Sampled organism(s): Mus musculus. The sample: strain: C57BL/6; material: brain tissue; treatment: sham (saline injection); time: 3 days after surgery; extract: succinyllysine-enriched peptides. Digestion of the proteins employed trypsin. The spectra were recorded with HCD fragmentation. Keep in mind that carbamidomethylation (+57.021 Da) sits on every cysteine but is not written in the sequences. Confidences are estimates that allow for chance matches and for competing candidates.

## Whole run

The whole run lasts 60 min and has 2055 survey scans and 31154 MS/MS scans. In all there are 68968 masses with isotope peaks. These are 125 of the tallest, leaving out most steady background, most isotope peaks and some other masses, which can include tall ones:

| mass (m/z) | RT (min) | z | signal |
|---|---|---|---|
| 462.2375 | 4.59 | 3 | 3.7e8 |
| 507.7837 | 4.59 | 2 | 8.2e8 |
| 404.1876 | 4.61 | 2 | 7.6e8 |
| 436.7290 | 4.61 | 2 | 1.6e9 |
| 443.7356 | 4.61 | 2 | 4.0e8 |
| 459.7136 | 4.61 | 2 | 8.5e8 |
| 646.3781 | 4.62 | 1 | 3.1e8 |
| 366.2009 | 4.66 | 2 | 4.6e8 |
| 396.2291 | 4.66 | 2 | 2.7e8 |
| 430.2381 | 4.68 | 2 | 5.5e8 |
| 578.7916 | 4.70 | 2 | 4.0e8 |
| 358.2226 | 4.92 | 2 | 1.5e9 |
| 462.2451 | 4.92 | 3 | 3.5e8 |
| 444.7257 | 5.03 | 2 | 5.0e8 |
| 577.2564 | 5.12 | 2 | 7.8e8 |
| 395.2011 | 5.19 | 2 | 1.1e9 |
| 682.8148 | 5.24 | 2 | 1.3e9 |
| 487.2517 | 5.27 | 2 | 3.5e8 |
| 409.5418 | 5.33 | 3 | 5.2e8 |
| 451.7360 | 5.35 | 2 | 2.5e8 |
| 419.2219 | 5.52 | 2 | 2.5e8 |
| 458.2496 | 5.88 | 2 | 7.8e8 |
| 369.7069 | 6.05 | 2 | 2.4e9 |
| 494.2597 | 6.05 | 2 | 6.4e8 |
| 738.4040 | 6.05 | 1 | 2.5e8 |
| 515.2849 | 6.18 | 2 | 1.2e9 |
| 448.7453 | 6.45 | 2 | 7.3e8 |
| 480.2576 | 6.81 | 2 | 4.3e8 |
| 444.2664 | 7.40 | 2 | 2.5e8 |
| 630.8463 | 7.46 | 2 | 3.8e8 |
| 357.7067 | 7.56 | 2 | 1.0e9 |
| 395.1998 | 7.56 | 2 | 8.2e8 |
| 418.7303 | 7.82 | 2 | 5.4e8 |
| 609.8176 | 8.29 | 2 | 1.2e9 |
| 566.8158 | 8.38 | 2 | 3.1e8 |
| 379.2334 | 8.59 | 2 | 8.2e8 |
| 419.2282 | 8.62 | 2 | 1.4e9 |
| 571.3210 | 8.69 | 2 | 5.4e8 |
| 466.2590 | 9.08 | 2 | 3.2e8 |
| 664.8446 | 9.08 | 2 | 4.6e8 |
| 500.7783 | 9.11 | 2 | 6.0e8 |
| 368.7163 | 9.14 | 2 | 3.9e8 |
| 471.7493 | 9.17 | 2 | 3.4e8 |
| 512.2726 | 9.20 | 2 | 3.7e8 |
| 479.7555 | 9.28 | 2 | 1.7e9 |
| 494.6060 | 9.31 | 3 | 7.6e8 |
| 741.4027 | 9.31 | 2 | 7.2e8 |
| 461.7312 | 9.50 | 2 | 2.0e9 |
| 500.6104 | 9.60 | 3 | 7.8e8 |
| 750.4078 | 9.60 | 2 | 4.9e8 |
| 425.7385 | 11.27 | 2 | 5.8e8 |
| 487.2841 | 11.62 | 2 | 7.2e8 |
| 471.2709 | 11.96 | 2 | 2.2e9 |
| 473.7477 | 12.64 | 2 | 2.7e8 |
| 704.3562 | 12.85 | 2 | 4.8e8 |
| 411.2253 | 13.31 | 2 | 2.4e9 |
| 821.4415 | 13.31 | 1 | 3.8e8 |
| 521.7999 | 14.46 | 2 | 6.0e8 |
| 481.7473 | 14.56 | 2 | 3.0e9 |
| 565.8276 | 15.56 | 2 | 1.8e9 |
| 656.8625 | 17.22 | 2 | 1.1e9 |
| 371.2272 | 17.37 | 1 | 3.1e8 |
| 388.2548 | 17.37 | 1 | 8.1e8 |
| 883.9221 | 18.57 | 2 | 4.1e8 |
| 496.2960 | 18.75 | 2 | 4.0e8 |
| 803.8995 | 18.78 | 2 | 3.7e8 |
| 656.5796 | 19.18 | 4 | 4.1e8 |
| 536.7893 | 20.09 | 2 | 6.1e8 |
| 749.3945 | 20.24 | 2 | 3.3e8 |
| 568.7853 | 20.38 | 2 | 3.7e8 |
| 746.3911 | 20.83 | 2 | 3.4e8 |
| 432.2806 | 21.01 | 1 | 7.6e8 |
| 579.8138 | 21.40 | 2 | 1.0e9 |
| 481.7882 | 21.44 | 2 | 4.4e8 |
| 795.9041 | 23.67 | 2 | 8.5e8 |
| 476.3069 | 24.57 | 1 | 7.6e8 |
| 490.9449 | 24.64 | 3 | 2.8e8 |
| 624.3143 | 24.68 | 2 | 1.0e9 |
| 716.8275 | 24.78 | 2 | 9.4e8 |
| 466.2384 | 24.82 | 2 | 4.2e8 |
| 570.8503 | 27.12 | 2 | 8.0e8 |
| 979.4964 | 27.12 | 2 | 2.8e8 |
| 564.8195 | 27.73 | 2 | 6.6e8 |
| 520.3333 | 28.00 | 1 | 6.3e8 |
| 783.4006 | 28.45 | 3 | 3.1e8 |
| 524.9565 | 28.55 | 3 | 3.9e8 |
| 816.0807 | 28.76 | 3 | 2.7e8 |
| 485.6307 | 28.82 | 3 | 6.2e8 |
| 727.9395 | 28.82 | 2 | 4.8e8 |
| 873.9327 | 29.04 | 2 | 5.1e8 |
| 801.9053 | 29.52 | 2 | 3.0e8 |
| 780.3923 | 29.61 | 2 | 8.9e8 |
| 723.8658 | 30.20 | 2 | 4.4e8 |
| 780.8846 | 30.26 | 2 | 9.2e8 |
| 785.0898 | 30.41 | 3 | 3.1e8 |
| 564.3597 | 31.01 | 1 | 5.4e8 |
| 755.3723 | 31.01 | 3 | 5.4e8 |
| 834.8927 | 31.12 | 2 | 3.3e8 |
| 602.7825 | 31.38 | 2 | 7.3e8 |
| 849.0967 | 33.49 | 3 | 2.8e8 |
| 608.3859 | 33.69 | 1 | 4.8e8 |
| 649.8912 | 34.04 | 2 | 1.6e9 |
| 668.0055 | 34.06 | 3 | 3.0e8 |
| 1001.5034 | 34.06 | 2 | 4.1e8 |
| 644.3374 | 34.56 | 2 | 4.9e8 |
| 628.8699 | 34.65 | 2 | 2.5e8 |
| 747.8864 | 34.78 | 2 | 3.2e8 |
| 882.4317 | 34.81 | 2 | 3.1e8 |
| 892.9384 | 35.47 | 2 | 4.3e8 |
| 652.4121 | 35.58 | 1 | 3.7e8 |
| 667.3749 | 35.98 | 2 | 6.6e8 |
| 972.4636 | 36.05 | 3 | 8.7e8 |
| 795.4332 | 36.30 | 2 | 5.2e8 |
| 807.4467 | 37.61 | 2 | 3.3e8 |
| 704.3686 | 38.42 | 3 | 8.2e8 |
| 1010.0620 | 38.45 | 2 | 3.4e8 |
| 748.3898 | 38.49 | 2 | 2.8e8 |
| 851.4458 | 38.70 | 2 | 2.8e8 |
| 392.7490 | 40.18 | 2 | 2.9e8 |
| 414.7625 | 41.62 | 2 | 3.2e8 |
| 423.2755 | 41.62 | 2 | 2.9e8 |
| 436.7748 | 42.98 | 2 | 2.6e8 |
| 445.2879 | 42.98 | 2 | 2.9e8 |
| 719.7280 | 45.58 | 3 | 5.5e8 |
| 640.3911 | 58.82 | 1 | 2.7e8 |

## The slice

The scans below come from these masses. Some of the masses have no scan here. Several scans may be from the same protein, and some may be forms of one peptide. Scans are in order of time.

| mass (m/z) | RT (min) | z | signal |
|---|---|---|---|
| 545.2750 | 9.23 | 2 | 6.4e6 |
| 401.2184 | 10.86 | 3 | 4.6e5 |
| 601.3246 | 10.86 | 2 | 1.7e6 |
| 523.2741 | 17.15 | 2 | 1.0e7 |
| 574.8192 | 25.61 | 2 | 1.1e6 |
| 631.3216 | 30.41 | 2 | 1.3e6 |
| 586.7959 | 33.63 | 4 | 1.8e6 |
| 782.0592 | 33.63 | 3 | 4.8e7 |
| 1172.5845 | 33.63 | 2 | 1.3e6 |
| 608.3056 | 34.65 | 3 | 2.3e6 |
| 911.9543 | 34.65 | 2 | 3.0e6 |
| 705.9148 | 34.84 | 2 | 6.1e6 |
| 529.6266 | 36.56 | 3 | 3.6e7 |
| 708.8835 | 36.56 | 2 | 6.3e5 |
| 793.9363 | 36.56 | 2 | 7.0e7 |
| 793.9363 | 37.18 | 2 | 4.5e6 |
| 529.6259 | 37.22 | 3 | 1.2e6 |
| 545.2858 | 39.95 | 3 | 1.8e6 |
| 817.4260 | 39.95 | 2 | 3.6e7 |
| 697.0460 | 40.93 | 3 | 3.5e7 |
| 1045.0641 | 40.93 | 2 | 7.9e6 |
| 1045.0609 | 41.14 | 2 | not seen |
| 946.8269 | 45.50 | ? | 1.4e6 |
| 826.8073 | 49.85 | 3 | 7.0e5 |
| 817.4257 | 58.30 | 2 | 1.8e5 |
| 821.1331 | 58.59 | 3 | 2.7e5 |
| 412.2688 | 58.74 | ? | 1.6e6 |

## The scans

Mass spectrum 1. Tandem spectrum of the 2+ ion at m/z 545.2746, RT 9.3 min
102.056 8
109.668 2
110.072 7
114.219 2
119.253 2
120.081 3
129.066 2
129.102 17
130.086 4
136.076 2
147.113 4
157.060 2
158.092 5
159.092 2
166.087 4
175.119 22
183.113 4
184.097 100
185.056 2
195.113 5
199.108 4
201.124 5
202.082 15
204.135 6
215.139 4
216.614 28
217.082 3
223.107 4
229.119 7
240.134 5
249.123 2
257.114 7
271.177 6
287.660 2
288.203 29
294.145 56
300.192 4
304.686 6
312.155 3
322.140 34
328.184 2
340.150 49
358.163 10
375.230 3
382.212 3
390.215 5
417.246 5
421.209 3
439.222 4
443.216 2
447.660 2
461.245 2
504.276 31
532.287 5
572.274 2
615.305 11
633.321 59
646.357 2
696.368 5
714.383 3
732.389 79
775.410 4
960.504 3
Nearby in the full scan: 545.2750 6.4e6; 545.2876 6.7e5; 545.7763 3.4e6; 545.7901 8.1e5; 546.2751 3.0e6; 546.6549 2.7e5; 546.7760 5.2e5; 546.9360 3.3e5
Plausible peptides:
#1 EK[Succinyl]VESELR (0.99)
From: 14-3-3 protein theta (Ywhaq, P68254)
Fragment matches:
mz,ion
102.06,a1+
158.09,y1-NH3+
175.12,y1+
201.12,int(VE-CO)
217.08,int(ES)
229.12,int(VE)
271.18,y2-NH3+
288.20,y2+
300.19,int(K[Succinyl]V-CO)
328.18,int(K[Succinyl]V)
340.15,b2-H2O+
358.16,b2+
417.25,y3+
439.22,b3-H2O+
504.28,y4+
615.31,y5-H2O+
633.32,y5+
714.38,y6-H2O+
732.39,y6+
960.50,y7+

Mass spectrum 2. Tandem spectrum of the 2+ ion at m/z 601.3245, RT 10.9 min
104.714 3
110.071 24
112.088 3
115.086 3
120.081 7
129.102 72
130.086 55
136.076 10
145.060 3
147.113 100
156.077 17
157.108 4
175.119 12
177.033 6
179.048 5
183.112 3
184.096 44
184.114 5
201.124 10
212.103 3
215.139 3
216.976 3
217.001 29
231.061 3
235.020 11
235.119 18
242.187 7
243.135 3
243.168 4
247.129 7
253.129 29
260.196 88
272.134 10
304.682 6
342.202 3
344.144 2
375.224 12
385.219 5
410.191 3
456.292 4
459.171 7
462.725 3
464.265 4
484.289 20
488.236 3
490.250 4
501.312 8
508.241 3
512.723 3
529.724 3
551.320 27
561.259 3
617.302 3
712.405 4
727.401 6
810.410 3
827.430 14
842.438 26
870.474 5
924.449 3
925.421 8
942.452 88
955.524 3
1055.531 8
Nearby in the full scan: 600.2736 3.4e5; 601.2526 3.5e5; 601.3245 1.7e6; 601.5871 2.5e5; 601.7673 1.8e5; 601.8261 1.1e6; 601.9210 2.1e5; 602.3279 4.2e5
Plausible peptides:
#1 RDLVK[Succinyl]DDIK (0.99)
From: Pyruvate dehydrogenase protein X component, mitochondrial (Pdhx, Q8BKZ9)
Fragment matches:
mz,ion
112.09,imm. R-NH3
129.10,y1-H2O+
130.09,y1-NH3+
147.11,y1+
231.06,int(DD)
242.19,y2-H2O+
243.17,y2-NH3+
260.20,y2+
272.13,b2+
344.14,int(K[Succinyl]D)
375.22,y3+
385.22,b3+
456.29,a4+
459.17,int(K[Succinyl]DD)
462.73,b7-H2O++
484.29,b4+
490.25,y4+
712.41,b5+
827.43,b6+
924.45,b7-H2O+
925.42,b7-NH3+
942.45,b7+
1055.53,b8+

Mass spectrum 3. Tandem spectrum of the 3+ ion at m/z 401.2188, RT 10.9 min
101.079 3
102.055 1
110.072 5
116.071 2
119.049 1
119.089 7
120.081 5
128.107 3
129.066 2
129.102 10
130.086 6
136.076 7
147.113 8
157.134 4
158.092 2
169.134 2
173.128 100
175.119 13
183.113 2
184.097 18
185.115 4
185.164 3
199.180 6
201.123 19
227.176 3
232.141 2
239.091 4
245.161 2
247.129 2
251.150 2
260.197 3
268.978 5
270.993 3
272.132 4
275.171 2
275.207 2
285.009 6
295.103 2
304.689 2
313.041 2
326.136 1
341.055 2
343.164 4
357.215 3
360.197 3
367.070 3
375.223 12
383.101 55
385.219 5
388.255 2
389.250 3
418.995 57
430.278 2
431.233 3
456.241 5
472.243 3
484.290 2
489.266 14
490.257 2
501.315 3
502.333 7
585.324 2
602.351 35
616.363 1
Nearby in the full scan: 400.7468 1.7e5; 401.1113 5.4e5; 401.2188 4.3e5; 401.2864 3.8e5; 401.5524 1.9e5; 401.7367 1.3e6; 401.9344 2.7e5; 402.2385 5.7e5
Same neutral mass as scan 2, in a different charge state and at about the same time. Recurring here: that scan's b2+, b3+, b4+, y1+, y2+, y3+ and y4+.
Plausible peptides:
#1 RDLVK[Succinyl]DDIK (0.90)
From: Pyruvate dehydrogenase protein X component, mitochondrial (Pdhx, Q8BKZ9)
Fragment matches:
mz,ion
129.10,y1-H2O+
130.09,y1-NH3+
147.11,y1+
260.20,y2+
272.13,b2+
357.22,y3-H2O+
375.22,y3+
385.22,b3+
472.24,y4-H2O+
484.29,b4+
490.26,y4+

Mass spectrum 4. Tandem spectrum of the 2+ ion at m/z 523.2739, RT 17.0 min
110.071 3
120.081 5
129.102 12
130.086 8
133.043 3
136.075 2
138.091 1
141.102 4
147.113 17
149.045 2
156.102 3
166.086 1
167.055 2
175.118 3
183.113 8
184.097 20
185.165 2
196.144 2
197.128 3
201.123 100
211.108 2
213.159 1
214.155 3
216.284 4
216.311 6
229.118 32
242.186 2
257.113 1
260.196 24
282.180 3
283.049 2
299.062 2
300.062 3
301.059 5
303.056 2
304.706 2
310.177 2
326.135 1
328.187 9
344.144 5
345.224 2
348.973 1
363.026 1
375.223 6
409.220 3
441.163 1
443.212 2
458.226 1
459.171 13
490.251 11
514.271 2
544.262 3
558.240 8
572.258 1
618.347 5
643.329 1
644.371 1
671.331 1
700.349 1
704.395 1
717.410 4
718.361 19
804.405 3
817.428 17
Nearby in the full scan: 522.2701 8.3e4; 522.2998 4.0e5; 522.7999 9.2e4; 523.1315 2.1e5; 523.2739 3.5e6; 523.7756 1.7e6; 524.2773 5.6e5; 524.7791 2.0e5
Against scan 2, the neutral mass is about 156.10 Da lighter. Recurring here: that scan's y1+, y2+, y3+ and y4+. Shifted by that mass: that scan's b3+ to 229.12 (b2+ here), b4+ to 328.19 (b3+ here).
Plausible peptides:
#1 DLVK[Succinyl]DDIK (0.99)
From: Pyruvate dehydrogenase protein X component, mitochondrial (Pdhx, Q8BKZ9)
Fragment matches:
mz,ion
129.10,y1-H2O+
130.09,y1-NH3+
147.11,y1+
185.17,int(LV-CO)
201.12,a2+
211.11,b2-H2O+
213.16,int(LV)
229.12,b2+
242.19,y2-H2O+
260.20,y2+
310.18,b3-H2O+
328.19,b3+
344.14,int(K[Succinyl]D)
375.22,y3+
409.22,y6++
443.21,int(VK[Succinyl]D)
459.17,int(K[Succinyl]DD)
490.25,y4+
514.27,p-H2O++
558.24,int(VK[Succinyl]DD)
572.26,int(K[Succinyl]DDI)
700.35,y5-H2O+
718.36,y5+
817.43,y6+

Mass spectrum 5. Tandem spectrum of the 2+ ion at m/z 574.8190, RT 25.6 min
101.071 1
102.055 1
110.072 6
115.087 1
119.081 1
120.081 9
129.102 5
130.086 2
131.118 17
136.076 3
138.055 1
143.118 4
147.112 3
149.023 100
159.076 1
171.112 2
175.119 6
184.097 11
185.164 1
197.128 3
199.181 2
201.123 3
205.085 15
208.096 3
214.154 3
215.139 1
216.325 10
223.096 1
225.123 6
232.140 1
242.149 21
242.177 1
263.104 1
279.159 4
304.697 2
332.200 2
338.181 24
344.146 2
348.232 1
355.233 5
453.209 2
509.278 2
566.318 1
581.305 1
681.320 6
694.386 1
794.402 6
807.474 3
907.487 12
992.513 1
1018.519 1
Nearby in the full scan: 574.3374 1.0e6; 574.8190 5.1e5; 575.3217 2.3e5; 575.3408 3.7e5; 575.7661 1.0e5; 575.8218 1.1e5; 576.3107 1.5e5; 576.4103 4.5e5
Plausible peptides:
#1 LQLIK[Succinyl]DYR (0.99)
From: 14-3-3 protein theta (Ywhaq, P68254)
Fragment matches:
mz,ion
101.07,imm. Q
136.08,imm. Y
175.12,y1+
214.15,a2+
225.12,b2-NH3+
242.15,b2+
338.18,y2+
355.23,b3+
453.21,y3+
681.32,y4+
794.40,y5+
907.49,y6+
1018.52,y7-NH3+

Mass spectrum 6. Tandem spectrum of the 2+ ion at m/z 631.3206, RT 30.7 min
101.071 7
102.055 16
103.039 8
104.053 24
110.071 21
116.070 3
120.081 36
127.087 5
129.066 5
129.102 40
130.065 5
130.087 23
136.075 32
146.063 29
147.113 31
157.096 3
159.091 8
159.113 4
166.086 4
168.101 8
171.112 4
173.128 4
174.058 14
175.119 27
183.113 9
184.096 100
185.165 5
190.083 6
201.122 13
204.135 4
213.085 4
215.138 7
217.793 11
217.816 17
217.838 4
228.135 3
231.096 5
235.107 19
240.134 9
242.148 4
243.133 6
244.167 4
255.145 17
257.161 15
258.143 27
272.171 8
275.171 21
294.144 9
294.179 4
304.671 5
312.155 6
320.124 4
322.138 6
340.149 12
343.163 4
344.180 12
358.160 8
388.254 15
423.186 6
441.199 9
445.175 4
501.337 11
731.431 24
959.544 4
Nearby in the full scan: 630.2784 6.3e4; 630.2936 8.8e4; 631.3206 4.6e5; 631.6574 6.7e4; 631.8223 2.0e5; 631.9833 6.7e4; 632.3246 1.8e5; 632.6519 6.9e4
Plausible peptides:
#1 [Acetyl]-MEK[Succinyl]TELIQK (0.99)
From: 14-3-3 protein theta (Ywhaq, P68254)
Fragment matches:
mz,ion
101.07,imm. Q
102.06,imm. E
104.05,imm. M
129.10,y1-H2O+
130.09,y1-NH3+
146.06,a1+
147.11,y1+
174.06,b1+
257.16,y2-H2O+
258.14,y2-NH3+
275.17,y2+
344.18,int(TEL)
388.25,y3+
501.34,y4+
731.43,y6+
959.54,y7+

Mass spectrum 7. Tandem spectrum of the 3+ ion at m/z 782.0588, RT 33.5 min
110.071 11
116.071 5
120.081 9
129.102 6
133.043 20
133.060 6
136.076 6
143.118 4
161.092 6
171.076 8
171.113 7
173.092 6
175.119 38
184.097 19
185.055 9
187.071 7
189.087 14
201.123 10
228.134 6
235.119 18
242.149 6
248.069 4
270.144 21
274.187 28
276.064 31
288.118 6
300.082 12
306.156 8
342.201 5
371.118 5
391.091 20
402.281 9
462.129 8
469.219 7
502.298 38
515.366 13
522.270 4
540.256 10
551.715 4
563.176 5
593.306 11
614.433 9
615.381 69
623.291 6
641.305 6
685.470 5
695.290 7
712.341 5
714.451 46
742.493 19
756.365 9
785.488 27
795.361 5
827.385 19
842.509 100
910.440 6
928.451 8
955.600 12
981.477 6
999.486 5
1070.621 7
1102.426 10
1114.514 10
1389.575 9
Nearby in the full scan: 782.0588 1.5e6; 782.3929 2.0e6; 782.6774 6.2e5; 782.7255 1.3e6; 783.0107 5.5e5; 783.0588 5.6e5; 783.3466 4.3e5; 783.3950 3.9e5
Plausible peptides:
#1 STVPHAYATADCDLGAVLK[Succinyl]VR (0.99)
From: Pyruvate dehydrogenase protein X component, mitochondrial (Pdhx, Q8BKZ9)
Fragment matches:
mz,ion
110.07,imm. H
133.04,imm. C(cam)
136.08,imm. Y
143.12,int(LG-CO)
161.09,a2+
171.08,b2-H2O+
171.11,int(LG)
173.09,int(AT)
175.12,y1+
187.07,int(AD)
189.09,b2+
201.12,int(TV)
228.13,int(GAV)
235.12,int(PH)
242.15,int(LGA)
248.07,int(DC-CO)
270.14,b3-H2O+
274.19,y2+
276.06,int(DC)
288.12,int(TAD)
306.16,int(PHA)
342.20,int(LK[Succinyl])
391.09,int(DCD)
462.13,int(ADCD)
469.22,int(PHAY)
502.30,y3+
522.27,b5+
540.26,int(PHAYA)
593.31,b6+
615.38,y4+
641.31,int(PHAYAT)
695.29,b13++
714.45,y5+
756.37,b7+
785.49,y6+
842.51,y7+
910.44,b9-H2O+
928.45,b9+
955.60,y8+
981.48,b10-H2O+
999.49,b10+
1070.62,y9+
1114.51,b11+
1389.58,b13+

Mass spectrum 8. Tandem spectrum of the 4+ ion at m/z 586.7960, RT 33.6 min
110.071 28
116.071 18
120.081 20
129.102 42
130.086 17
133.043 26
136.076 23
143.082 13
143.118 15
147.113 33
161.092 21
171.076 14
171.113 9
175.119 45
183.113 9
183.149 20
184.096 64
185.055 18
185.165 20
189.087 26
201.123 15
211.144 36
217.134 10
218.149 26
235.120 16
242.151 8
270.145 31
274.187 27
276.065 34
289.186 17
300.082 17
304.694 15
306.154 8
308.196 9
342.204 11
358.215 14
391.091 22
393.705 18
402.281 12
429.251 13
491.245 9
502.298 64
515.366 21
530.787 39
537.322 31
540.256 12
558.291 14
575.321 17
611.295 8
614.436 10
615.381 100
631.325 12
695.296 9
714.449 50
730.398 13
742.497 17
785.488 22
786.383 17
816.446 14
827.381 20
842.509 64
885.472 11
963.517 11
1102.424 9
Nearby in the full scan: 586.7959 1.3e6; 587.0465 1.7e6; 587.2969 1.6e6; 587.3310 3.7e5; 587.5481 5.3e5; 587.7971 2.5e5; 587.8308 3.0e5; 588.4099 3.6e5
Same neutral mass as scan 7, in a different charge state and at about the same time. Recurring here: scan 7's b13++, y1+, y2+, y3+, y4+, y5+, y6+ and y7+.
Plausible peptides:
#1 STVPHAYATADCDLGAVLK[Succinyl]VR (0.90)
From: Pyruvate dehydrogenase protein X component, mitochondrial (Pdhx, Q8BKZ9)
Fragment matches:
mz,ion
110.07,imm. H
133.04,imm. C(cam)
136.08,imm. Y
161.09,a2+
171.08,b2-H2O+
175.12,y1+
189.09,b2+
242.15,int(LGA)
270.15,b3-H2O+
274.19,y2+
306.15,int(PHA)
308.20,y4++
391.09,int(DCD)
491.25,b10-H2O++
502.30,y3+
540.26,int(PHAYA)
615.38,y4+
695.30,b13++
714.45,y5+
785.49,y6+
786.38,y14-NH3++
842.51,y7+

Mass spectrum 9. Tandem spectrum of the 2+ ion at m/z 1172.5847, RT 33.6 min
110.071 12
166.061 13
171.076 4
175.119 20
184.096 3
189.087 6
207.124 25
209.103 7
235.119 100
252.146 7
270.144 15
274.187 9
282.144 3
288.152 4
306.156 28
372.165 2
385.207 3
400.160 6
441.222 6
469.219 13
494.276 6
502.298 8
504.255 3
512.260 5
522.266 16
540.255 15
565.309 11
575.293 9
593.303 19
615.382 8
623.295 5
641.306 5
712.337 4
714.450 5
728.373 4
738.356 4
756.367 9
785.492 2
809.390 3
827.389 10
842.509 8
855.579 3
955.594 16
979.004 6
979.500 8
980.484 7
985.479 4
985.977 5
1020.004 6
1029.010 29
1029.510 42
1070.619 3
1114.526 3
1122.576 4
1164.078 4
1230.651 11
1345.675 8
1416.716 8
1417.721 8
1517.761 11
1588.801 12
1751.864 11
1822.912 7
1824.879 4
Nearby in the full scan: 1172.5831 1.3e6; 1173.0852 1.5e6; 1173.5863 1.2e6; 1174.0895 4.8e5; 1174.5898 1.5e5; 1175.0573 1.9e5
The same neutral mass as scan 8, in a different charge state and at about the same time. The peaks in common include that scan's b2+, y1+, y2+, y3+, y4+, y5+, y6+ and y7+.
Plausible peptides:
#1 STVPHAYATADCDLGAVLK[Succinyl]VR (0.99)
From: Pyruvate dehydrogenase protein X component, mitochondrial (Pdhx, Q8BKZ9)
Fragment matches:
mz,ion
110.07,imm. H
171.08,b2-H2O+
175.12,y1+
189.09,b2+
207.12,int(PH-CO)
209.10,int(HA)
235.12,int(PH)
270.14,b3-H2O+
274.19,y2+
288.15,b3+
306.16,int(PHA)
372.17,int(HAY)
385.21,b4+
469.22,int(PHAY)
502.30,y3+
504.26,b5-H2O+
522.27,b5+
540.26,int(PHAYA)
565.31,a6+
575.29,b6-H2O+
593.30,b6+
615.38,y4+
641.31,int(PHAYAT)
714.45,y5+
728.37,a7+
738.36,b7-H2O+
756.37,b7+
785.49,y6+
809.39,b8-H2O+
842.51,y7+
955.59,y8+
980.48,y17++
1020.00,y18-H2O++
1029.01,y18++
1029.51,y18++ iso1
1070.62,y9+
1164.08,p-NH3++
1230.65,y10+
1345.68,y11+
1416.72,y12+
1417.72,y12+ iso1
1517.76,y13+
1588.80,y14+
1751.86,y15+
1822.91,y16+

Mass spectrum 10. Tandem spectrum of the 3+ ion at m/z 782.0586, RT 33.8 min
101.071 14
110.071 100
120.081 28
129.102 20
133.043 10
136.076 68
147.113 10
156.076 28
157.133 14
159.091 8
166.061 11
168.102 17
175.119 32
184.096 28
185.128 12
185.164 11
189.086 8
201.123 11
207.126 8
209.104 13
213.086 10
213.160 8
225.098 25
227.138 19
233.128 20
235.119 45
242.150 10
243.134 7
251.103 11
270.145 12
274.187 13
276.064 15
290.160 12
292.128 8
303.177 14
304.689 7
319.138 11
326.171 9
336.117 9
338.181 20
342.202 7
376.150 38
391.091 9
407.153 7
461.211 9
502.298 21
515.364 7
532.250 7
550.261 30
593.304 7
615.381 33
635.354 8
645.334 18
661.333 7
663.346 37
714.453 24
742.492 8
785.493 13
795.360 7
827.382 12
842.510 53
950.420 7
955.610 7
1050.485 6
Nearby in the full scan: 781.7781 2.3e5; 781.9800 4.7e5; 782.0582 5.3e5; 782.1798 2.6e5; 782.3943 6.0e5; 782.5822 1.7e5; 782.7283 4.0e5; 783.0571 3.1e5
The same precursor as scan 7 and at about the same time. Shared peaks include that scan's b6+, y1+, y2+, y3+, y4+, y5+, y6+ and y7+.
Plausible peptides:
#1 STVPHAYATADCDLGAVLK[Succinyl]VR (0.99)
From: Pyruvate dehydrogenase protein X component, mitochondrial (Pdhx, Q8BKZ9)
Fragment matches:
mz,ion
110.07,imm. H
133.04,imm. C(cam)
136.08,imm. Y
175.12,y1+
189.09,b2+
242.15,int(LGA)
270.15,b3-H2O+
274.19,y2+
391.09,int(DCD)
502.30,y3+
593.30,b6+
615.38,y4+
714.45,y5+
785.49,y6+
842.51,y7+

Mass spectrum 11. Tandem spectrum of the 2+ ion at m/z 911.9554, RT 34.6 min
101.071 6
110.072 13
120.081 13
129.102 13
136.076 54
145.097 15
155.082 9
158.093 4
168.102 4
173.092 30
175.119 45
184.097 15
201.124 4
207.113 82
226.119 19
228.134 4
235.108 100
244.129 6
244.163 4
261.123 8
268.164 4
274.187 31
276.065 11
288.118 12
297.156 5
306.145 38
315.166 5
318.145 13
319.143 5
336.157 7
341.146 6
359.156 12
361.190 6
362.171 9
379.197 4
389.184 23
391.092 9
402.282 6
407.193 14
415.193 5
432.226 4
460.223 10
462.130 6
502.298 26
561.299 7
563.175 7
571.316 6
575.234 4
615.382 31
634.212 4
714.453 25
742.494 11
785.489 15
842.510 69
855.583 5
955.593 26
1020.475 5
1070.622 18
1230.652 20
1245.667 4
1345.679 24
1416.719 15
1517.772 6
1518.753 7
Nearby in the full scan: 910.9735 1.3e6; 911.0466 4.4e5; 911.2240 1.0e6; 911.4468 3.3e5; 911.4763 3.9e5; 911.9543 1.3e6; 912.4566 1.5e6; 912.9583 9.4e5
Relative to scan 10, this peptide measures about 521.26 Da lighter. Recurring here: scan 10's y1+, y2+, y3+, y4+, y5+, y6+ and y7+.
Plausible peptides:
#1 AYATADCDLGAVLK[Succinyl]VR (0.90)
From: Pyruvate dehydrogenase protein X component, mitochondrial (Pdhx, Q8BKZ9)
Fragment matches:
mz,ion
136.08,imm. Y
145.10,int(AT-CO)
155.08,int(AT-H2O)
158.09,y1-NH3+
173.09,int(AT)
175.12,y1+
207.11,a2+
226.12,int(ATA-H2O)
228.13,int(GAV)
235.11,b2+
244.13,int(ATA)
274.19,y2+
276.07,int(DC)
288.12,int(TAD)
306.15,b3+
318.15,int(YAT-H2O)
336.16,int(YAT)
359.16,int(ATAD)
379.20,a4+
389.18,b4-H2O+
391.09,int(DCD)
407.19,b4+
460.22,b5-H2O+
462.13,int(ADCD)
502.30,y3+
615.38,y4+
714.45,y5+
785.49,y6+
842.51,y7+
955.59,y8+
1070.62,y9+
1230.65,y10+
1345.68,y11+
1416.72,y12+
1517.77,y13+

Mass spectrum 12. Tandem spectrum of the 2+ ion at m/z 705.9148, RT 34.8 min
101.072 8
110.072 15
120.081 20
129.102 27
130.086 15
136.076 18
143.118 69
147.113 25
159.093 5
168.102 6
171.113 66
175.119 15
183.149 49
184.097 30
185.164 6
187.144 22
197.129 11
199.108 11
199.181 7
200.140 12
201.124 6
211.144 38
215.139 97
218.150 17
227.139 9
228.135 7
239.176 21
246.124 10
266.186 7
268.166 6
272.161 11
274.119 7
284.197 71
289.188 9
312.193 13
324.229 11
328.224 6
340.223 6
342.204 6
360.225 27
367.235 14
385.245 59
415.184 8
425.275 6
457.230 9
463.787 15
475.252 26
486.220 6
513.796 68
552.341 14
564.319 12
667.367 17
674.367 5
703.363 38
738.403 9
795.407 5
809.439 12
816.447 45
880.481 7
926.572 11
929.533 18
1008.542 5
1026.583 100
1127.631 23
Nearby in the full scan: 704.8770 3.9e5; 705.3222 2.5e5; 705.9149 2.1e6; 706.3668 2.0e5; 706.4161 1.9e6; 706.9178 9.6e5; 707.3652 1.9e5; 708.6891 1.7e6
Plausible peptides:
#1 GLITPIIK[Succinyl]DAAAK (0.99)
From: Pyruvate dehydrogenase protein X component, mitochondrial (Pdhx, Q8BKZ9)
Fragment matches:
mz,ion
129.10,y1-H2O+
130.09,y1-NH3+
143.12,a2+
147.11,y1+
171.11,b2+
183.15,int(PI-CO)
187.14,int(IT-CO)
197.13,int(IT-H2O)
199.11,int(TP)
200.14,y2-H2O+
201.12,y2-NH3+
211.14,int(PI)
215.14,int(IT)
218.15,y2+
266.19,b3-H2O+
272.16,y3-NH3+
284.20,b3+
289.19,y3+
312.19,int(ITP)
324.23,int(PII)
328.22,int(LIT)
342.20,int(IK[Succinyl])
360.23,y4+
367.24,b4-H2O+
385.25,b4+
415.18,int(K[Succinyl]DA)
425.28,int(LITP)
457.23,int(IK[Succinyl]D)
475.25,y5+
486.22,int(K[Succinyl]DAA)
513.80,y9++
552.34,int(PIIK[Succinyl])
564.32,y10++
667.37,int(PIIK[Succinyl]D)
703.36,y6+
738.40,int(PIIK[Succinyl]DA)
816.45,y7+
929.53,y8+
1026.58,y9+
1127.63,y10+

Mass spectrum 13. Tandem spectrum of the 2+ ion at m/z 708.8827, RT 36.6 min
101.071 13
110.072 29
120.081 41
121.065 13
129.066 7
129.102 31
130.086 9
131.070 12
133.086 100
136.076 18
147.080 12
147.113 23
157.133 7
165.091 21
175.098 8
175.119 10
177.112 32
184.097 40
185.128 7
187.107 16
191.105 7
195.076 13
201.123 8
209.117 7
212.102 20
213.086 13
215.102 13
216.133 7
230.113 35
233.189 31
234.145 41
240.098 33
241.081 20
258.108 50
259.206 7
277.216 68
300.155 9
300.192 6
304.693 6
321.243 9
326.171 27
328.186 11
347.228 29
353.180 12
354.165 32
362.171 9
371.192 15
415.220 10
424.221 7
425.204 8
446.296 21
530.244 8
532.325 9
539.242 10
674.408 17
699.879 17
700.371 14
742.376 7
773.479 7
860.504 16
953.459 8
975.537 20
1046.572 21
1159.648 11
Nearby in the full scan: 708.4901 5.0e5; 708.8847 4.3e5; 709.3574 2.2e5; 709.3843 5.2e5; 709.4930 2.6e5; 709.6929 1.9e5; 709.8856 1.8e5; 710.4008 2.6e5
Plausible peptides:
#1 QEIADSVK[Succinyl]VLSK (0.90)
From: Pyruvate dehydrogenase protein X component, mitochondrial (Pdhx, Q8BKZ9)
Fragment matches:
mz,ion
101.07,a1+
129.10,y1-H2O+
130.09,y1-NH3+
147.11,y1+
157.13,int(IA-CO)
185.13,int(IA)
187.11,int(SV)
201.12,int(LS)
216.13,y2-H2O+
230.11,a2+
234.15,y2+
240.10,b2-H2O+
241.08,b2-NH3+
258.11,b2+
300.16,int(IAD)
300.19,int(VLS)
328.19,int(VK[Succinyl])
347.23,y3+
353.18,b3-H2O+
354.17,b3-NH3+
371.19,b3+
415.22,int(SVK[Succinyl])
424.22,b4-H2O+
425.20,b4-NH3+
446.30,y4+
530.24,int(DSVK[Succinyl])
539.24,b5-H2O+
674.41,y5+
699.88,p-H2O++
700.37,p-NH3++
773.48,y6+
860.50,y7+
953.46,b8-H2O+
975.54,y8+
1046.57,y9+
1159.65,y10+

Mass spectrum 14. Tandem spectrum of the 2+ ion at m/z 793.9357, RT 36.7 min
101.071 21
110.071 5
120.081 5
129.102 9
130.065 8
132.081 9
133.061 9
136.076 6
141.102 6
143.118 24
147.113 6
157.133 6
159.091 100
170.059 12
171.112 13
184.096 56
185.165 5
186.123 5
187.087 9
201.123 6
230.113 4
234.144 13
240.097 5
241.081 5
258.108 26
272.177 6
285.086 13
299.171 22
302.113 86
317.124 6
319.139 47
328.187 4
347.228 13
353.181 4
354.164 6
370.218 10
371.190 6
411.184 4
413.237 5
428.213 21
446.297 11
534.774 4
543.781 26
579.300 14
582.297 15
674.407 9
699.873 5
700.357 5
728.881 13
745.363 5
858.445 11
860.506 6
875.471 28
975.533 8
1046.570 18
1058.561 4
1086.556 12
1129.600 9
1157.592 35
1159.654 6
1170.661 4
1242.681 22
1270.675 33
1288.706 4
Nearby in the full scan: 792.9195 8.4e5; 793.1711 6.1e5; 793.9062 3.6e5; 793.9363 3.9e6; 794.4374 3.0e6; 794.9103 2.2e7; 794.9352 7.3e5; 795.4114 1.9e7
Compared with scan 13, the neutral mass is about 170.11 Da heavier. The two peak together, so the shorter may have broken off the longer in the ion source. Recurring here: scan 13's y2+, y3+, y4+, y5+, y7+, y8+, y9+ and y10+. Moved by the same mass: that scan's b2+ to 428.21 (b4+ here).
Plausible peptides:
#1 GIQEIADSVK[Succinyl]VLSK (0.99)
From: Pyruvate dehydrogenase protein X component, mitochondrial (Pdhx, Q8BKZ9)
Fragment matches:
mz,ion
101.07,imm. Q
129.10,y1-H2O+
143.12,a2+
147.11,y1+
171.11,b2+
234.14,y2+
299.17,b3+
347.23,y3+
353.18,int(IQE-H2O)
371.19,int(IQE)
411.18,b4-NH3+
428.21,b4+
446.30,y4+
674.41,y5+
699.87,y12-H2O++
860.51,y7+
975.53,y8+
1046.57,y9+
1159.65,y10+
1270.68,y11-H2O+
1288.71,y11+

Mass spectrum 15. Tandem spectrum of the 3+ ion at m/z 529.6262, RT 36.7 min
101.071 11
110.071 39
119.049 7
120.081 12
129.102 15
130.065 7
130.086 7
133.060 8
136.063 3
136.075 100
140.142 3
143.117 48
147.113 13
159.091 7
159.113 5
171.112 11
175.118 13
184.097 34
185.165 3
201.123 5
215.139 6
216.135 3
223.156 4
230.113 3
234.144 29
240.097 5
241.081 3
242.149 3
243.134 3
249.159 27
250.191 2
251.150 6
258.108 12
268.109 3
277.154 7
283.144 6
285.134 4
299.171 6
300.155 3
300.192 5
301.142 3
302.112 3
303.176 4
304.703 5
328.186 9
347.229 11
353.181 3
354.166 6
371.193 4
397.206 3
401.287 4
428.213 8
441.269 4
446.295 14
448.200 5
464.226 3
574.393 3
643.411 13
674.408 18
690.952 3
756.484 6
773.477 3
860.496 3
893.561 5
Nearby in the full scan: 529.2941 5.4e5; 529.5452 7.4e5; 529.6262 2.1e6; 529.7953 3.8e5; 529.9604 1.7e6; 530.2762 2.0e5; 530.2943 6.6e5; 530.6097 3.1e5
Same neutral mass as scan 14, in a different charge state and at about the same time. Shared peaks include scan 14's b2+, b3+, b4+, y1+, y2+, y3+, y4+ and y5+.
Plausible peptides:
#1 GIQEIADSVK[Succinyl]VLSK (0.99)
From: Pyruvate dehydrogenase protein X component, mitochondrial (Pdhx, Q8BKZ9)
Fragment matches:
mz,ion
101.07,imm. Q
129.10,y1-H2O+
130.09,y1-NH3+
143.12,a2+
147.11,y1+
171.11,b2+
215.14,y4-NH3++
216.14,y2-H2O+
234.14,y2+
299.17,b3+
300.16,int(IAD)
300.19,int(VLS)
347.23,y3+
353.18,int(IQE-H2O)
371.19,int(IQE)
428.21,b4+
441.27,int(K[Succinyl]VL)
446.30,y4+
674.41,y5+
773.48,y6+

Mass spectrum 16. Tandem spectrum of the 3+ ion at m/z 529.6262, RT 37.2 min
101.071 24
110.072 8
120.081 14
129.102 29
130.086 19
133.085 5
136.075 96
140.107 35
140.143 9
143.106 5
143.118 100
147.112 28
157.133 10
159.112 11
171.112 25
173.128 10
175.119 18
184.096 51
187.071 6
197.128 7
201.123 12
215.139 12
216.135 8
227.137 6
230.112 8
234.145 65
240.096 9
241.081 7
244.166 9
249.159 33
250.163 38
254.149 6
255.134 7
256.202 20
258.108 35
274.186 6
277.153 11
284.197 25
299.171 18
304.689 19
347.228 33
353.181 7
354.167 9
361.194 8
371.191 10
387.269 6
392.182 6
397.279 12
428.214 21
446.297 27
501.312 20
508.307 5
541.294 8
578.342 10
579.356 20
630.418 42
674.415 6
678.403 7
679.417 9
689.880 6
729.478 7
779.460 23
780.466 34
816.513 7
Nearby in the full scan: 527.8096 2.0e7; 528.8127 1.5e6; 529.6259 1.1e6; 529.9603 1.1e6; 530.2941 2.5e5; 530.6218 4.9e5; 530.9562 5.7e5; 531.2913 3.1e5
Same precursor as scan 15 and at about the same time. Recurring here: scan 15's b2+, b3+, b4+, y1+, y2+, y3+ and y4+.
Plausible peptides:
#1 GIQEIADSVK[Succinyl]VLSK (0.99)
From: Pyruvate dehydrogenase protein X component, mitochondrial (Pdhx, Q8BKZ9)
Fragment matches:
mz,ion
101.07,imm. Q
129.10,y1-H2O+
130.09,y1-NH3+
143.12,a2+
147.11,y1+
171.11,b2+
215.14,y4-NH3++
216.14,y2-H2O+
234.15,y2+
299.17,b3+
347.23,y3+
353.18,int(IQE-H2O)
371.19,int(IQE)
428.21,b4+
446.30,y4+
541.29,b5+

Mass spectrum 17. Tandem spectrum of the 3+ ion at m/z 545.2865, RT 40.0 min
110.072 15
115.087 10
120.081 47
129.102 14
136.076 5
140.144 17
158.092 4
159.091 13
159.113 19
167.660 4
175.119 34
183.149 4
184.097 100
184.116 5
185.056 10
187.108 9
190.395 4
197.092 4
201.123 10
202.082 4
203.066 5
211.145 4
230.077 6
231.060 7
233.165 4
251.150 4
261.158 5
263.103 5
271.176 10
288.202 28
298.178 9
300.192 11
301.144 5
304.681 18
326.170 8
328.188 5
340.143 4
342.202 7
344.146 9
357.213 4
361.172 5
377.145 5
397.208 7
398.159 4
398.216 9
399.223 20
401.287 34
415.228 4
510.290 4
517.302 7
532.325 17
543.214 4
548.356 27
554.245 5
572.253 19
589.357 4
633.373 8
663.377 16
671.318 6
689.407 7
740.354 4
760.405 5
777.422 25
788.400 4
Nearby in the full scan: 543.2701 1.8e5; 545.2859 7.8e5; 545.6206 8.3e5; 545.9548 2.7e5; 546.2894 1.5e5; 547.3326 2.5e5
Plausible peptides:
#1 DDIK[Succinyl]VSVNDFIIR (0.99)
From: Pyruvate dehydrogenase protein X component, mitochondrial (Pdhx, Q8BKZ9)
Fragment matches:
mz,ion
120.08,imm. F
158.09,y1-NH3+
175.12,y1+
203.07,a2+
231.06,b2+
271.18,y2-NH3+
288.20,y2+
344.15,b3+
377.15,int(NDF)
401.29,y3+
548.36,y4+
554.25,b4-H2O+
572.25,b4+
663.38,y5+
671.32,b5+
740.35,b6-H2O+
760.41,y6-NH3+
777.42,y6+

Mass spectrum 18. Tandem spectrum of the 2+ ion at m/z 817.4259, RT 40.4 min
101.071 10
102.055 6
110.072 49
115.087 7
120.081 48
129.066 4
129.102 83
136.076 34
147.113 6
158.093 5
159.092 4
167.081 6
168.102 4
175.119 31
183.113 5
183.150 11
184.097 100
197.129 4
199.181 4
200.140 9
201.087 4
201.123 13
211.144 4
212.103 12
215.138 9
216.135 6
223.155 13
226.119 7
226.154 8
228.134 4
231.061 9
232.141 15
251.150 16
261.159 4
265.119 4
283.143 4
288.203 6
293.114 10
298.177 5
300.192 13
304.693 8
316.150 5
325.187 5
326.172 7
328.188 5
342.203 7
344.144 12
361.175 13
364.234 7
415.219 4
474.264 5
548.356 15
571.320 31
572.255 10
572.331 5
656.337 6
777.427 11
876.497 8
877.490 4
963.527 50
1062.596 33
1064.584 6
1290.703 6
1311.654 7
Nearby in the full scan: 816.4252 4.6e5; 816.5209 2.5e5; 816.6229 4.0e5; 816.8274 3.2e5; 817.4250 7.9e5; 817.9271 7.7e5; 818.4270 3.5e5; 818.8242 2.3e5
Same neutral mass as scan 17, in a different charge state and at about the same time. The peaks in common include scan 17's b2+, b3+, b4+, y1+, y2+, y4+ and y6+.
Plausible peptides:
#1 DDIK[Succinyl]VSVNDFIIR (0.99)
From: Pyruvate dehydrogenase protein X component, mitochondrial (Pdhx, Q8BKZ9)
Fragment matches:
mz,ion
120.08,imm. F
158.09,y1-NH3+
175.12,y1+
231.06,b2+
288.20,y2+
316.15,a3+
344.14,b3+
415.22,int(K[Succinyl]VS)
548.36,y4+
572.26,b4+
777.43,y6+
876.50,y7+
963.53,y8+
1062.60,y9+
1290.70,y10+

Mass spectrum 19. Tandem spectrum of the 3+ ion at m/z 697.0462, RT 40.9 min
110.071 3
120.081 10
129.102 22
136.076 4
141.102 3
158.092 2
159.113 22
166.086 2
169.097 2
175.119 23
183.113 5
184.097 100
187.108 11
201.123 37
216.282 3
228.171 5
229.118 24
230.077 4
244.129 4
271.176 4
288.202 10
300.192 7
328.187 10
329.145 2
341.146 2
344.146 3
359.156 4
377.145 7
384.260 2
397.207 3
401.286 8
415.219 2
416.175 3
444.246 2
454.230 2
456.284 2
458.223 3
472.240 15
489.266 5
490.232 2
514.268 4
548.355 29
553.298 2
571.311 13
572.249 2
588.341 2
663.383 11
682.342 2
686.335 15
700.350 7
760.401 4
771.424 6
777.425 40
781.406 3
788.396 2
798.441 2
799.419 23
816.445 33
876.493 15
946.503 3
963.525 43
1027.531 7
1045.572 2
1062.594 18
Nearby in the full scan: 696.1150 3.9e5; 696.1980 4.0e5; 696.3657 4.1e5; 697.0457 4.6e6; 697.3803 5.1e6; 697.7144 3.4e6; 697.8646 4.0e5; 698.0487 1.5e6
Against scan 17, the neutral mass is about 455.28 Da heavier. Shared peaks include that scan's y1+, y2+, y3+, y4+, y5+ and y6+. Moved by the same mass: scan 17's b2+ to 686.34 (b6+ here), b3+ to 799.42 (b7+ here), b4+ to 1027.53 (b8+ here).
Plausible peptides:
#1 DLVKDDIK[Succinyl]VSVNDFIIR (0.99)
From: Pyruvate dehydrogenase protein X component, mitochondrial (Pdhx, Q8BKZ9)
Fragment matches:
mz,ion
120.08,imm. F
158.09,y1-NH3+
159.11,int(VS-CO)
169.10,int(VS-H2O)
175.12,y1+
187.11,int(VS)
201.12,a2+
228.17,int(VK)
229.12,b2+
230.08,int(ND)
244.13,int(KD)
271.18,y2-NH3+
288.20,y2+
300.19,a3+
328.19,b3+
329.15,int(VND)
344.15,int(DDI)
359.16,int(KDD)
377.15,int(NDF)
384.26,y3-NH3+
397.21,int(K[Succinyl]VS-H2O)
401.29,y3+
415.22,int(K[Succinyl]VS)
416.18,int(SVND)
456.28,b4+
458.22,int(VKDD)
472.24,int(KDDI)
490.23,int(NDFI)
514.27,b8++
548.36,y4+
553.30,b5-H2O+
571.31,b5+
663.38,y5+
686.34,b6+
760.40,y6-NH3+
771.42,a7+
777.43,y6+
781.41,b7-H2O+
799.42,b7+
876.49,y7+
946.50,y8-NH3+
963.53,y8+
1027.53,b8+
1045.57,y9-NH3+
1062.59,y9+

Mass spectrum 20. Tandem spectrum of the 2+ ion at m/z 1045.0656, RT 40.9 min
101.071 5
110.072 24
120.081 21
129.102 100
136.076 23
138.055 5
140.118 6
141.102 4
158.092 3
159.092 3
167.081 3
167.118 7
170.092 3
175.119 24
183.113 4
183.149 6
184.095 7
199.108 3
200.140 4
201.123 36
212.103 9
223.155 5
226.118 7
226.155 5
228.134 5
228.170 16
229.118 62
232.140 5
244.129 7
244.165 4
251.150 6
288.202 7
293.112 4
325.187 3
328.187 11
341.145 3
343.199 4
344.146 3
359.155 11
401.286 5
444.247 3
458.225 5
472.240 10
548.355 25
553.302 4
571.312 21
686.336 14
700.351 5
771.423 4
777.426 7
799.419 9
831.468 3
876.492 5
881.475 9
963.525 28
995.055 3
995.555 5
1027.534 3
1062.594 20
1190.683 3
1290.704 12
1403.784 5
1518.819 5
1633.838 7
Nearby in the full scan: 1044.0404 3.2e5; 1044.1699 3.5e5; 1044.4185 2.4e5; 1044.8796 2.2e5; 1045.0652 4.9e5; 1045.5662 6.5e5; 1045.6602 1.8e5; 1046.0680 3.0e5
The same neutral mass as scan 19, in a different charge state and at about the same time. Recurring here: that scan's y1+, y2+, y3+, y4+, y6+, y7+, y8+ and y9+.
Plausible peptides:
#1 DLVKDDIK[Succinyl]VSVNDFIIR (0.99)
From: Pyruvate dehydrogenase protein X component, mitochondrial (Pdhx, Q8BKZ9)
Fragment matches:
mz,ion
120.08,imm. F
158.09,y1-NH3+
175.12,y1+
201.12,a2+
228.17,int(VK)
229.12,b2+
244.13,int(KD)
288.20,y2+
328.19,b3+
343.20,int(VKD)
344.15,int(DDI)
359.16,int(KDD)
401.29,y3+
458.23,int(VKDD)
472.24,int(KDDI)
548.36,y4+
553.30,b5-H2O+
571.31,b5+
686.34,b6+
771.42,a7+
777.43,y6+
799.42,b7+
876.49,y7+
881.48,y14++
963.53,y8+
1027.53,b8+
1062.59,y9+
1290.70,y10+
1403.78,y11+
1518.82,y12+
1633.84,y13+

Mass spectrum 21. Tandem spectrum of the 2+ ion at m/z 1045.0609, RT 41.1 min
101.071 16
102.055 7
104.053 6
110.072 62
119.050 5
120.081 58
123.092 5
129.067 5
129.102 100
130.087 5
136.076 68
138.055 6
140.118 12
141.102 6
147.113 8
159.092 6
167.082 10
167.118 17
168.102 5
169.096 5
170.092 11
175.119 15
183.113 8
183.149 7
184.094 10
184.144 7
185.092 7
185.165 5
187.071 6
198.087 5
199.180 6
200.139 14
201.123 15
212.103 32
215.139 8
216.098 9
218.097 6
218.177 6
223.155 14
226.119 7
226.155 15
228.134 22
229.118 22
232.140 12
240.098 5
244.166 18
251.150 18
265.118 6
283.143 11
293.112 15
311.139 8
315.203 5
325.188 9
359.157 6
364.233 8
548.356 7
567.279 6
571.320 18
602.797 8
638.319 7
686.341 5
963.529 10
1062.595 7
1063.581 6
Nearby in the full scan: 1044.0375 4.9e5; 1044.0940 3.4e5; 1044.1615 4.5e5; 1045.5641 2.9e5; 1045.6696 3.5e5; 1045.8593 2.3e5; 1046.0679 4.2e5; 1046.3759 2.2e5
Same precursor as scan 20 and at about the same time. Recurring here: that scan's b2+, b6+, y1+, y4+, y8+ and y9+.
Plausible peptides:
#1 DLVKDDIK[Succinyl]VSVNDFIIR (0.90)
From: Pyruvate dehydrogenase protein X component, mitochondrial (Pdhx, Q8BKZ9)
Fragment matches:
mz,ion
120.08,imm. F
175.12,y1+
201.12,a2+
229.12,b2+
548.36,y4+
686.34,b6+
963.53,y8+
1062.60,y9+

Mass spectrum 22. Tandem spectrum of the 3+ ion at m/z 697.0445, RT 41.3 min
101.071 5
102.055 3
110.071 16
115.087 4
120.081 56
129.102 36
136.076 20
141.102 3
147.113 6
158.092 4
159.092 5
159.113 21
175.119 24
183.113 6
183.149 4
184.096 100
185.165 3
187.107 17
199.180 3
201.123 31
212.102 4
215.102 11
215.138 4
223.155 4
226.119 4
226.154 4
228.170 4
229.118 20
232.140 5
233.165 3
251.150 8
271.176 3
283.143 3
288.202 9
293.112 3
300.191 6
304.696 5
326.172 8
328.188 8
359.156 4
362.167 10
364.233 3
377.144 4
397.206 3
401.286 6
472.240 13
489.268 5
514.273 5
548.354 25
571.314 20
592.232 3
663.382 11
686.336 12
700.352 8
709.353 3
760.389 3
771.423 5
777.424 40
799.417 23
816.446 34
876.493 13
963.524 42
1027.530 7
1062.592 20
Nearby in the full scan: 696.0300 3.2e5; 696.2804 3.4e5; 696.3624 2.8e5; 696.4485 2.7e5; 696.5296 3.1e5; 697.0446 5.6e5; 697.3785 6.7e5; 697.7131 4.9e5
The same neutral mass as scan 21, in a different charge state and at about the same time. Recurring here: that scan's b2+, b6+, y1+, y4+, y8+ and y9+.
Plausible peptides:
#1 DLVKDDIK[Succinyl]VSVNDFIIR (0.99)
From: Pyruvate dehydrogenase protein X component, mitochondrial (Pdhx, Q8BKZ9)
Fragment matches:
mz,ion
120.08,imm. F
158.09,y1-NH3+
159.11,int(VS-CO)
175.12,y1+
187.11,int(VS)
201.12,a2+
228.17,int(VK)
229.12,b2+
271.18,y2-NH3+
288.20,y2+
300.19,a3+
328.19,b3+
359.16,int(KDD)
377.14,int(NDF)
401.29,y3+
472.24,int(KDDI)
489.27,int(DFII)
514.27,b8++
548.35,y4+
571.31,b5+
663.38,y5+
686.34,b6+
771.42,a7+
777.42,y6+
799.42,b7+
876.49,y7+
963.52,y8+
1027.53,b8+
1062.59,y9+

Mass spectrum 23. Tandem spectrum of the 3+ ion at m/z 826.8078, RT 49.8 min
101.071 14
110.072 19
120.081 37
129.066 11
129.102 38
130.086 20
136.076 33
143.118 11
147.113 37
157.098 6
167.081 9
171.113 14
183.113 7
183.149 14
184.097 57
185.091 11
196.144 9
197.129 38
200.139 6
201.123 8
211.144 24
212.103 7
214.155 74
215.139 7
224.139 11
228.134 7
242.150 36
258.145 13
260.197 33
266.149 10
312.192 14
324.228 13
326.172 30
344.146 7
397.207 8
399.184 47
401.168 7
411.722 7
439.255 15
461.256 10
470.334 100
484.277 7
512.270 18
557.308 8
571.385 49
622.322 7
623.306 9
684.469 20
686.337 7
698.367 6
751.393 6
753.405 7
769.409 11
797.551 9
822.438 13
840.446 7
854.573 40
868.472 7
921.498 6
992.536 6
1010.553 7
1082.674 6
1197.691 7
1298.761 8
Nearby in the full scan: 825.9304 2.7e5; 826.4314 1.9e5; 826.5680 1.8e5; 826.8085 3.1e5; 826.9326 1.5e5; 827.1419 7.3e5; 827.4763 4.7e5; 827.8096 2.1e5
Plausible peptides:
#1 QLPSVDISVAVATDK[Succinyl]GLITPIIK (0.99)
From: Pyruvate dehydrogenase protein X component, mitochondrial (Pdhx, Q8BKZ9)
Fragment matches:
mz,ion
101.07,a1+
129.10,y1-H2O+
130.09,y1-NH3+
143.12,int(VA-CO)
147.11,y1+
157.10,int(PS-CO)
167.08,int(PS-H2O)
171.11,int(VA)
183.11,int(IS-H2O)
183.15,int(LP-CO)
185.09,int(PS)
197.13,int(IT-H2O)
201.12,int(IS)
211.14,int(LP)
214.16,a2+
215.14,int(IT)
224.14,b2-H2O+
242.15,b2+
258.15,int(SVA)
260.20,y2+
312.19,int(ITP)
324.23,int(PII)
344.15,int(DK[Succinyl])
401.17,int(DK[Succinyl]G)
470.33,y4+
512.27,int(PSVDI)
571.39,y5+
622.32,b6-H2O+
623.31,b6-NH3+
684.47,y6+
797.55,y7+
822.44,b8-H2O+
840.45,b8+
854.57,y8+
921.50,b9-H2O+
992.54,b10-H2O+
1010.55,b10+
1082.67,y9+
1298.76,y11+

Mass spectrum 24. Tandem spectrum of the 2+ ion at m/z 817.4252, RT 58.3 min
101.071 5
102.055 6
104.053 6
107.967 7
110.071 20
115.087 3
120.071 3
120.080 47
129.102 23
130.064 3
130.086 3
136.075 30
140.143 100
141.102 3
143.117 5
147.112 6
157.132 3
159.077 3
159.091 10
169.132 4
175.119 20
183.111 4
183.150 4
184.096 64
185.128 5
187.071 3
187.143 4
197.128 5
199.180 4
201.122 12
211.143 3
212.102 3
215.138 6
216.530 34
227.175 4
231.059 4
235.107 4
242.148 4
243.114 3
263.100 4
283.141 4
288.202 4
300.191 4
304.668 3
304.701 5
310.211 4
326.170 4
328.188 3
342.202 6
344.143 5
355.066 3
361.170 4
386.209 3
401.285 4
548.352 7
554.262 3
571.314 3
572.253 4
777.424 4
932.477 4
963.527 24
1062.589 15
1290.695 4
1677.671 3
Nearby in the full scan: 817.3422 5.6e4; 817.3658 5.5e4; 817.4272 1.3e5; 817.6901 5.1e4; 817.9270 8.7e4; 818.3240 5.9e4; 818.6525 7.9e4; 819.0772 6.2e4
Same precursor as scan 18, but 18 min later. Recurring here: scan 18's b4+, y1+, y2+, y4+, y6+, y8+, y9+ and y10+.
Plausible peptides:
#1 DDIK[Succinyl]VSVNDFIIR (0.99)
From: Pyruvate dehydrogenase protein X component, mitochondrial (Pdhx, Q8BKZ9)
Fragment matches:
mz,ion
120.08,imm. F
175.12,y1+
231.06,b2+
288.20,y2+
344.14,b3+
401.29,y3+
548.35,y4+
572.25,b4+
777.42,y6+
963.53,y8+
1062.59,y9+
1290.70,y10+

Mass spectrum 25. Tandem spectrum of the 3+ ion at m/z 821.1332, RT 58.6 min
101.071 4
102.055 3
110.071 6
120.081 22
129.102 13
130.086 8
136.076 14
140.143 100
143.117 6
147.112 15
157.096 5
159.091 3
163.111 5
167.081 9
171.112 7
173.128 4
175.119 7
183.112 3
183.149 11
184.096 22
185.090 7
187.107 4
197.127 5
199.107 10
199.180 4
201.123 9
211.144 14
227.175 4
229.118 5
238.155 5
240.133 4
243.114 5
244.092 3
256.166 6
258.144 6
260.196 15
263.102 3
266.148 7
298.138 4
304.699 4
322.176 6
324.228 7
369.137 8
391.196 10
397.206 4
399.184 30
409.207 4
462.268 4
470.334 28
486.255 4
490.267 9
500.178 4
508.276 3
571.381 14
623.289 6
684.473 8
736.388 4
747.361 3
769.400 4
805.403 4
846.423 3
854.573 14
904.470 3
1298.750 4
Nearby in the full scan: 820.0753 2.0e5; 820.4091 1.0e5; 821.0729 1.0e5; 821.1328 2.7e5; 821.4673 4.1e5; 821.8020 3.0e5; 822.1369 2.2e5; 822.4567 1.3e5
Relative to scan 23, the neutral mass is about 17.02 Da lighter. Recurring here: that scan's y1+, y2+, y4+, y5+, y6+, y8+ and y11+.
Plausible peptides:
#1 [Gln->pyro-Glu]-QLPSVDISVAVATDK[Succinyl]GLITPIIK (0.99)
From: Pyruvate dehydrogenase protein X component, mitochondrial (Pdhx, Q8BKZ9)
Fragment matches:
mz,ion
101.07,imm. Q
129.10,y1-H2O+
130.09,y1-NH3+
147.11,y1+
197.13,a2+
240.13,int(SVA-H2O)
258.14,int(SVA)
260.20,y2+
322.18,b3+
324.23,int(PII)
391.20,b4-H2O+
399.18,int(PSVD)
409.21,b4+
470.33,y4+
490.27,b5-H2O+
508.28,b5+
571.38,y5+
684.47,y6+
736.39,b7+
805.40,b8-H2O+
854.57,y8+
904.47,b9-H2O+
1298.75,y11+

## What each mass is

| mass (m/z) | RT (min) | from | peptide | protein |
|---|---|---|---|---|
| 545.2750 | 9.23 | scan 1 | EK[Succinyl]VESELR | Ywhaq |
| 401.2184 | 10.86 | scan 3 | RDLVK[Succinyl]DDIK | Pdhx |
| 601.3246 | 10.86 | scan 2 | RDLVK[Succinyl]DDIK | Pdhx |
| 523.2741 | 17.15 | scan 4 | DLVK[Succinyl]DDIK | Pdhx |
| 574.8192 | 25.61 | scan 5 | LQLIK[Succinyl]DYR | Ywhaq |
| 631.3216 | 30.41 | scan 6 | [Acetyl]-MEK[Succinyl]TELIQK | Ywhaq |
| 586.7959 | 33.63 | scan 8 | STVPHAYATADCDLGAVLK[Succinyl]VR | Pdhx |
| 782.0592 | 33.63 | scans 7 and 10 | STVPHAYATADCDLGAVLK[Succinyl]VR | Pdhx |
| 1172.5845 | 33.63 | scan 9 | STVPHAYATADCDLGAVLK[Succinyl]VR | Pdhx |
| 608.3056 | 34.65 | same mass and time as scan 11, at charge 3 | AYATADCDLGAVLK[Succinyl]VR | Pdhx |
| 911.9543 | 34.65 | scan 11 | AYATADCDLGAVLK[Succinyl]VR | Pdhx |
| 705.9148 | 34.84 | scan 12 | GLITPIIK[Succinyl]DAAAK | Pdhx |
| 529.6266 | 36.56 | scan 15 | GIQEIADSVK[Succinyl]VLSK | Pdhx |
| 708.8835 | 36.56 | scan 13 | QEIADSVK[Succinyl]VLSK | Pdhx |
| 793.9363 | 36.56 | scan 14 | GIQEIADSVK[Succinyl]VLSK | Pdhx |
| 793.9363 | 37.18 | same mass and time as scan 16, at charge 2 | GIQEIADSVK[Succinyl]VLSK | Pdhx |
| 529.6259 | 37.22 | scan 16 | GIQEIADSVK[Succinyl]VLSK | Pdhx |
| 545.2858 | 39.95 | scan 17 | DDIK[Succinyl]VSVNDFIIR | Pdhx |
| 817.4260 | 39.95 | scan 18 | DDIK[Succinyl]VSVNDFIIR | Pdhx |
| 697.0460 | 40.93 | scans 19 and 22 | DLVKDDIK[Succinyl]VSVNDFIIR | Pdhx |
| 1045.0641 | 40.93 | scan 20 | DLVKDDIK[Succinyl]VSVNDFIIR | Pdhx |
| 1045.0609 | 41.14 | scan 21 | DLVKDDIK[Succinyl]VSVNDFIIR | Pdhx |
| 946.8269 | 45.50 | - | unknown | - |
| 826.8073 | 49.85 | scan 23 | QLPSVDISVAVATDK[Succinyl]GLITPIIK | Pdhx |
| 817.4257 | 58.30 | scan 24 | DDIK[Succinyl]VSVNDFIIR | Pdhx |
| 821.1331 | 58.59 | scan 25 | [Gln->pyro-Glu]-QLPSVDISVAVATDK[Succinyl]GLITPIIK | Pdhx |
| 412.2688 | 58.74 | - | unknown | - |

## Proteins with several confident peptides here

- Scans 1, 5 and 6: 3 peptides of 14-3-3 protein theta (Ywhaq, P68254). These scans cover residues 1-9 and 76-91 of its 245 residues.
- Scans 2, 3, 4, 7, 8, 9, 10, 11, 12, 13, 14, 15, 16, 17, 18, 19, 20, 21, 22, 23, 24 and 25: 10 peptides of Pyruvate dehydrogenase protein X component, mitochondrial (Pdhx, Q8BKZ9). These scans cover residues 296-334 and 357-398 of its 501 residues.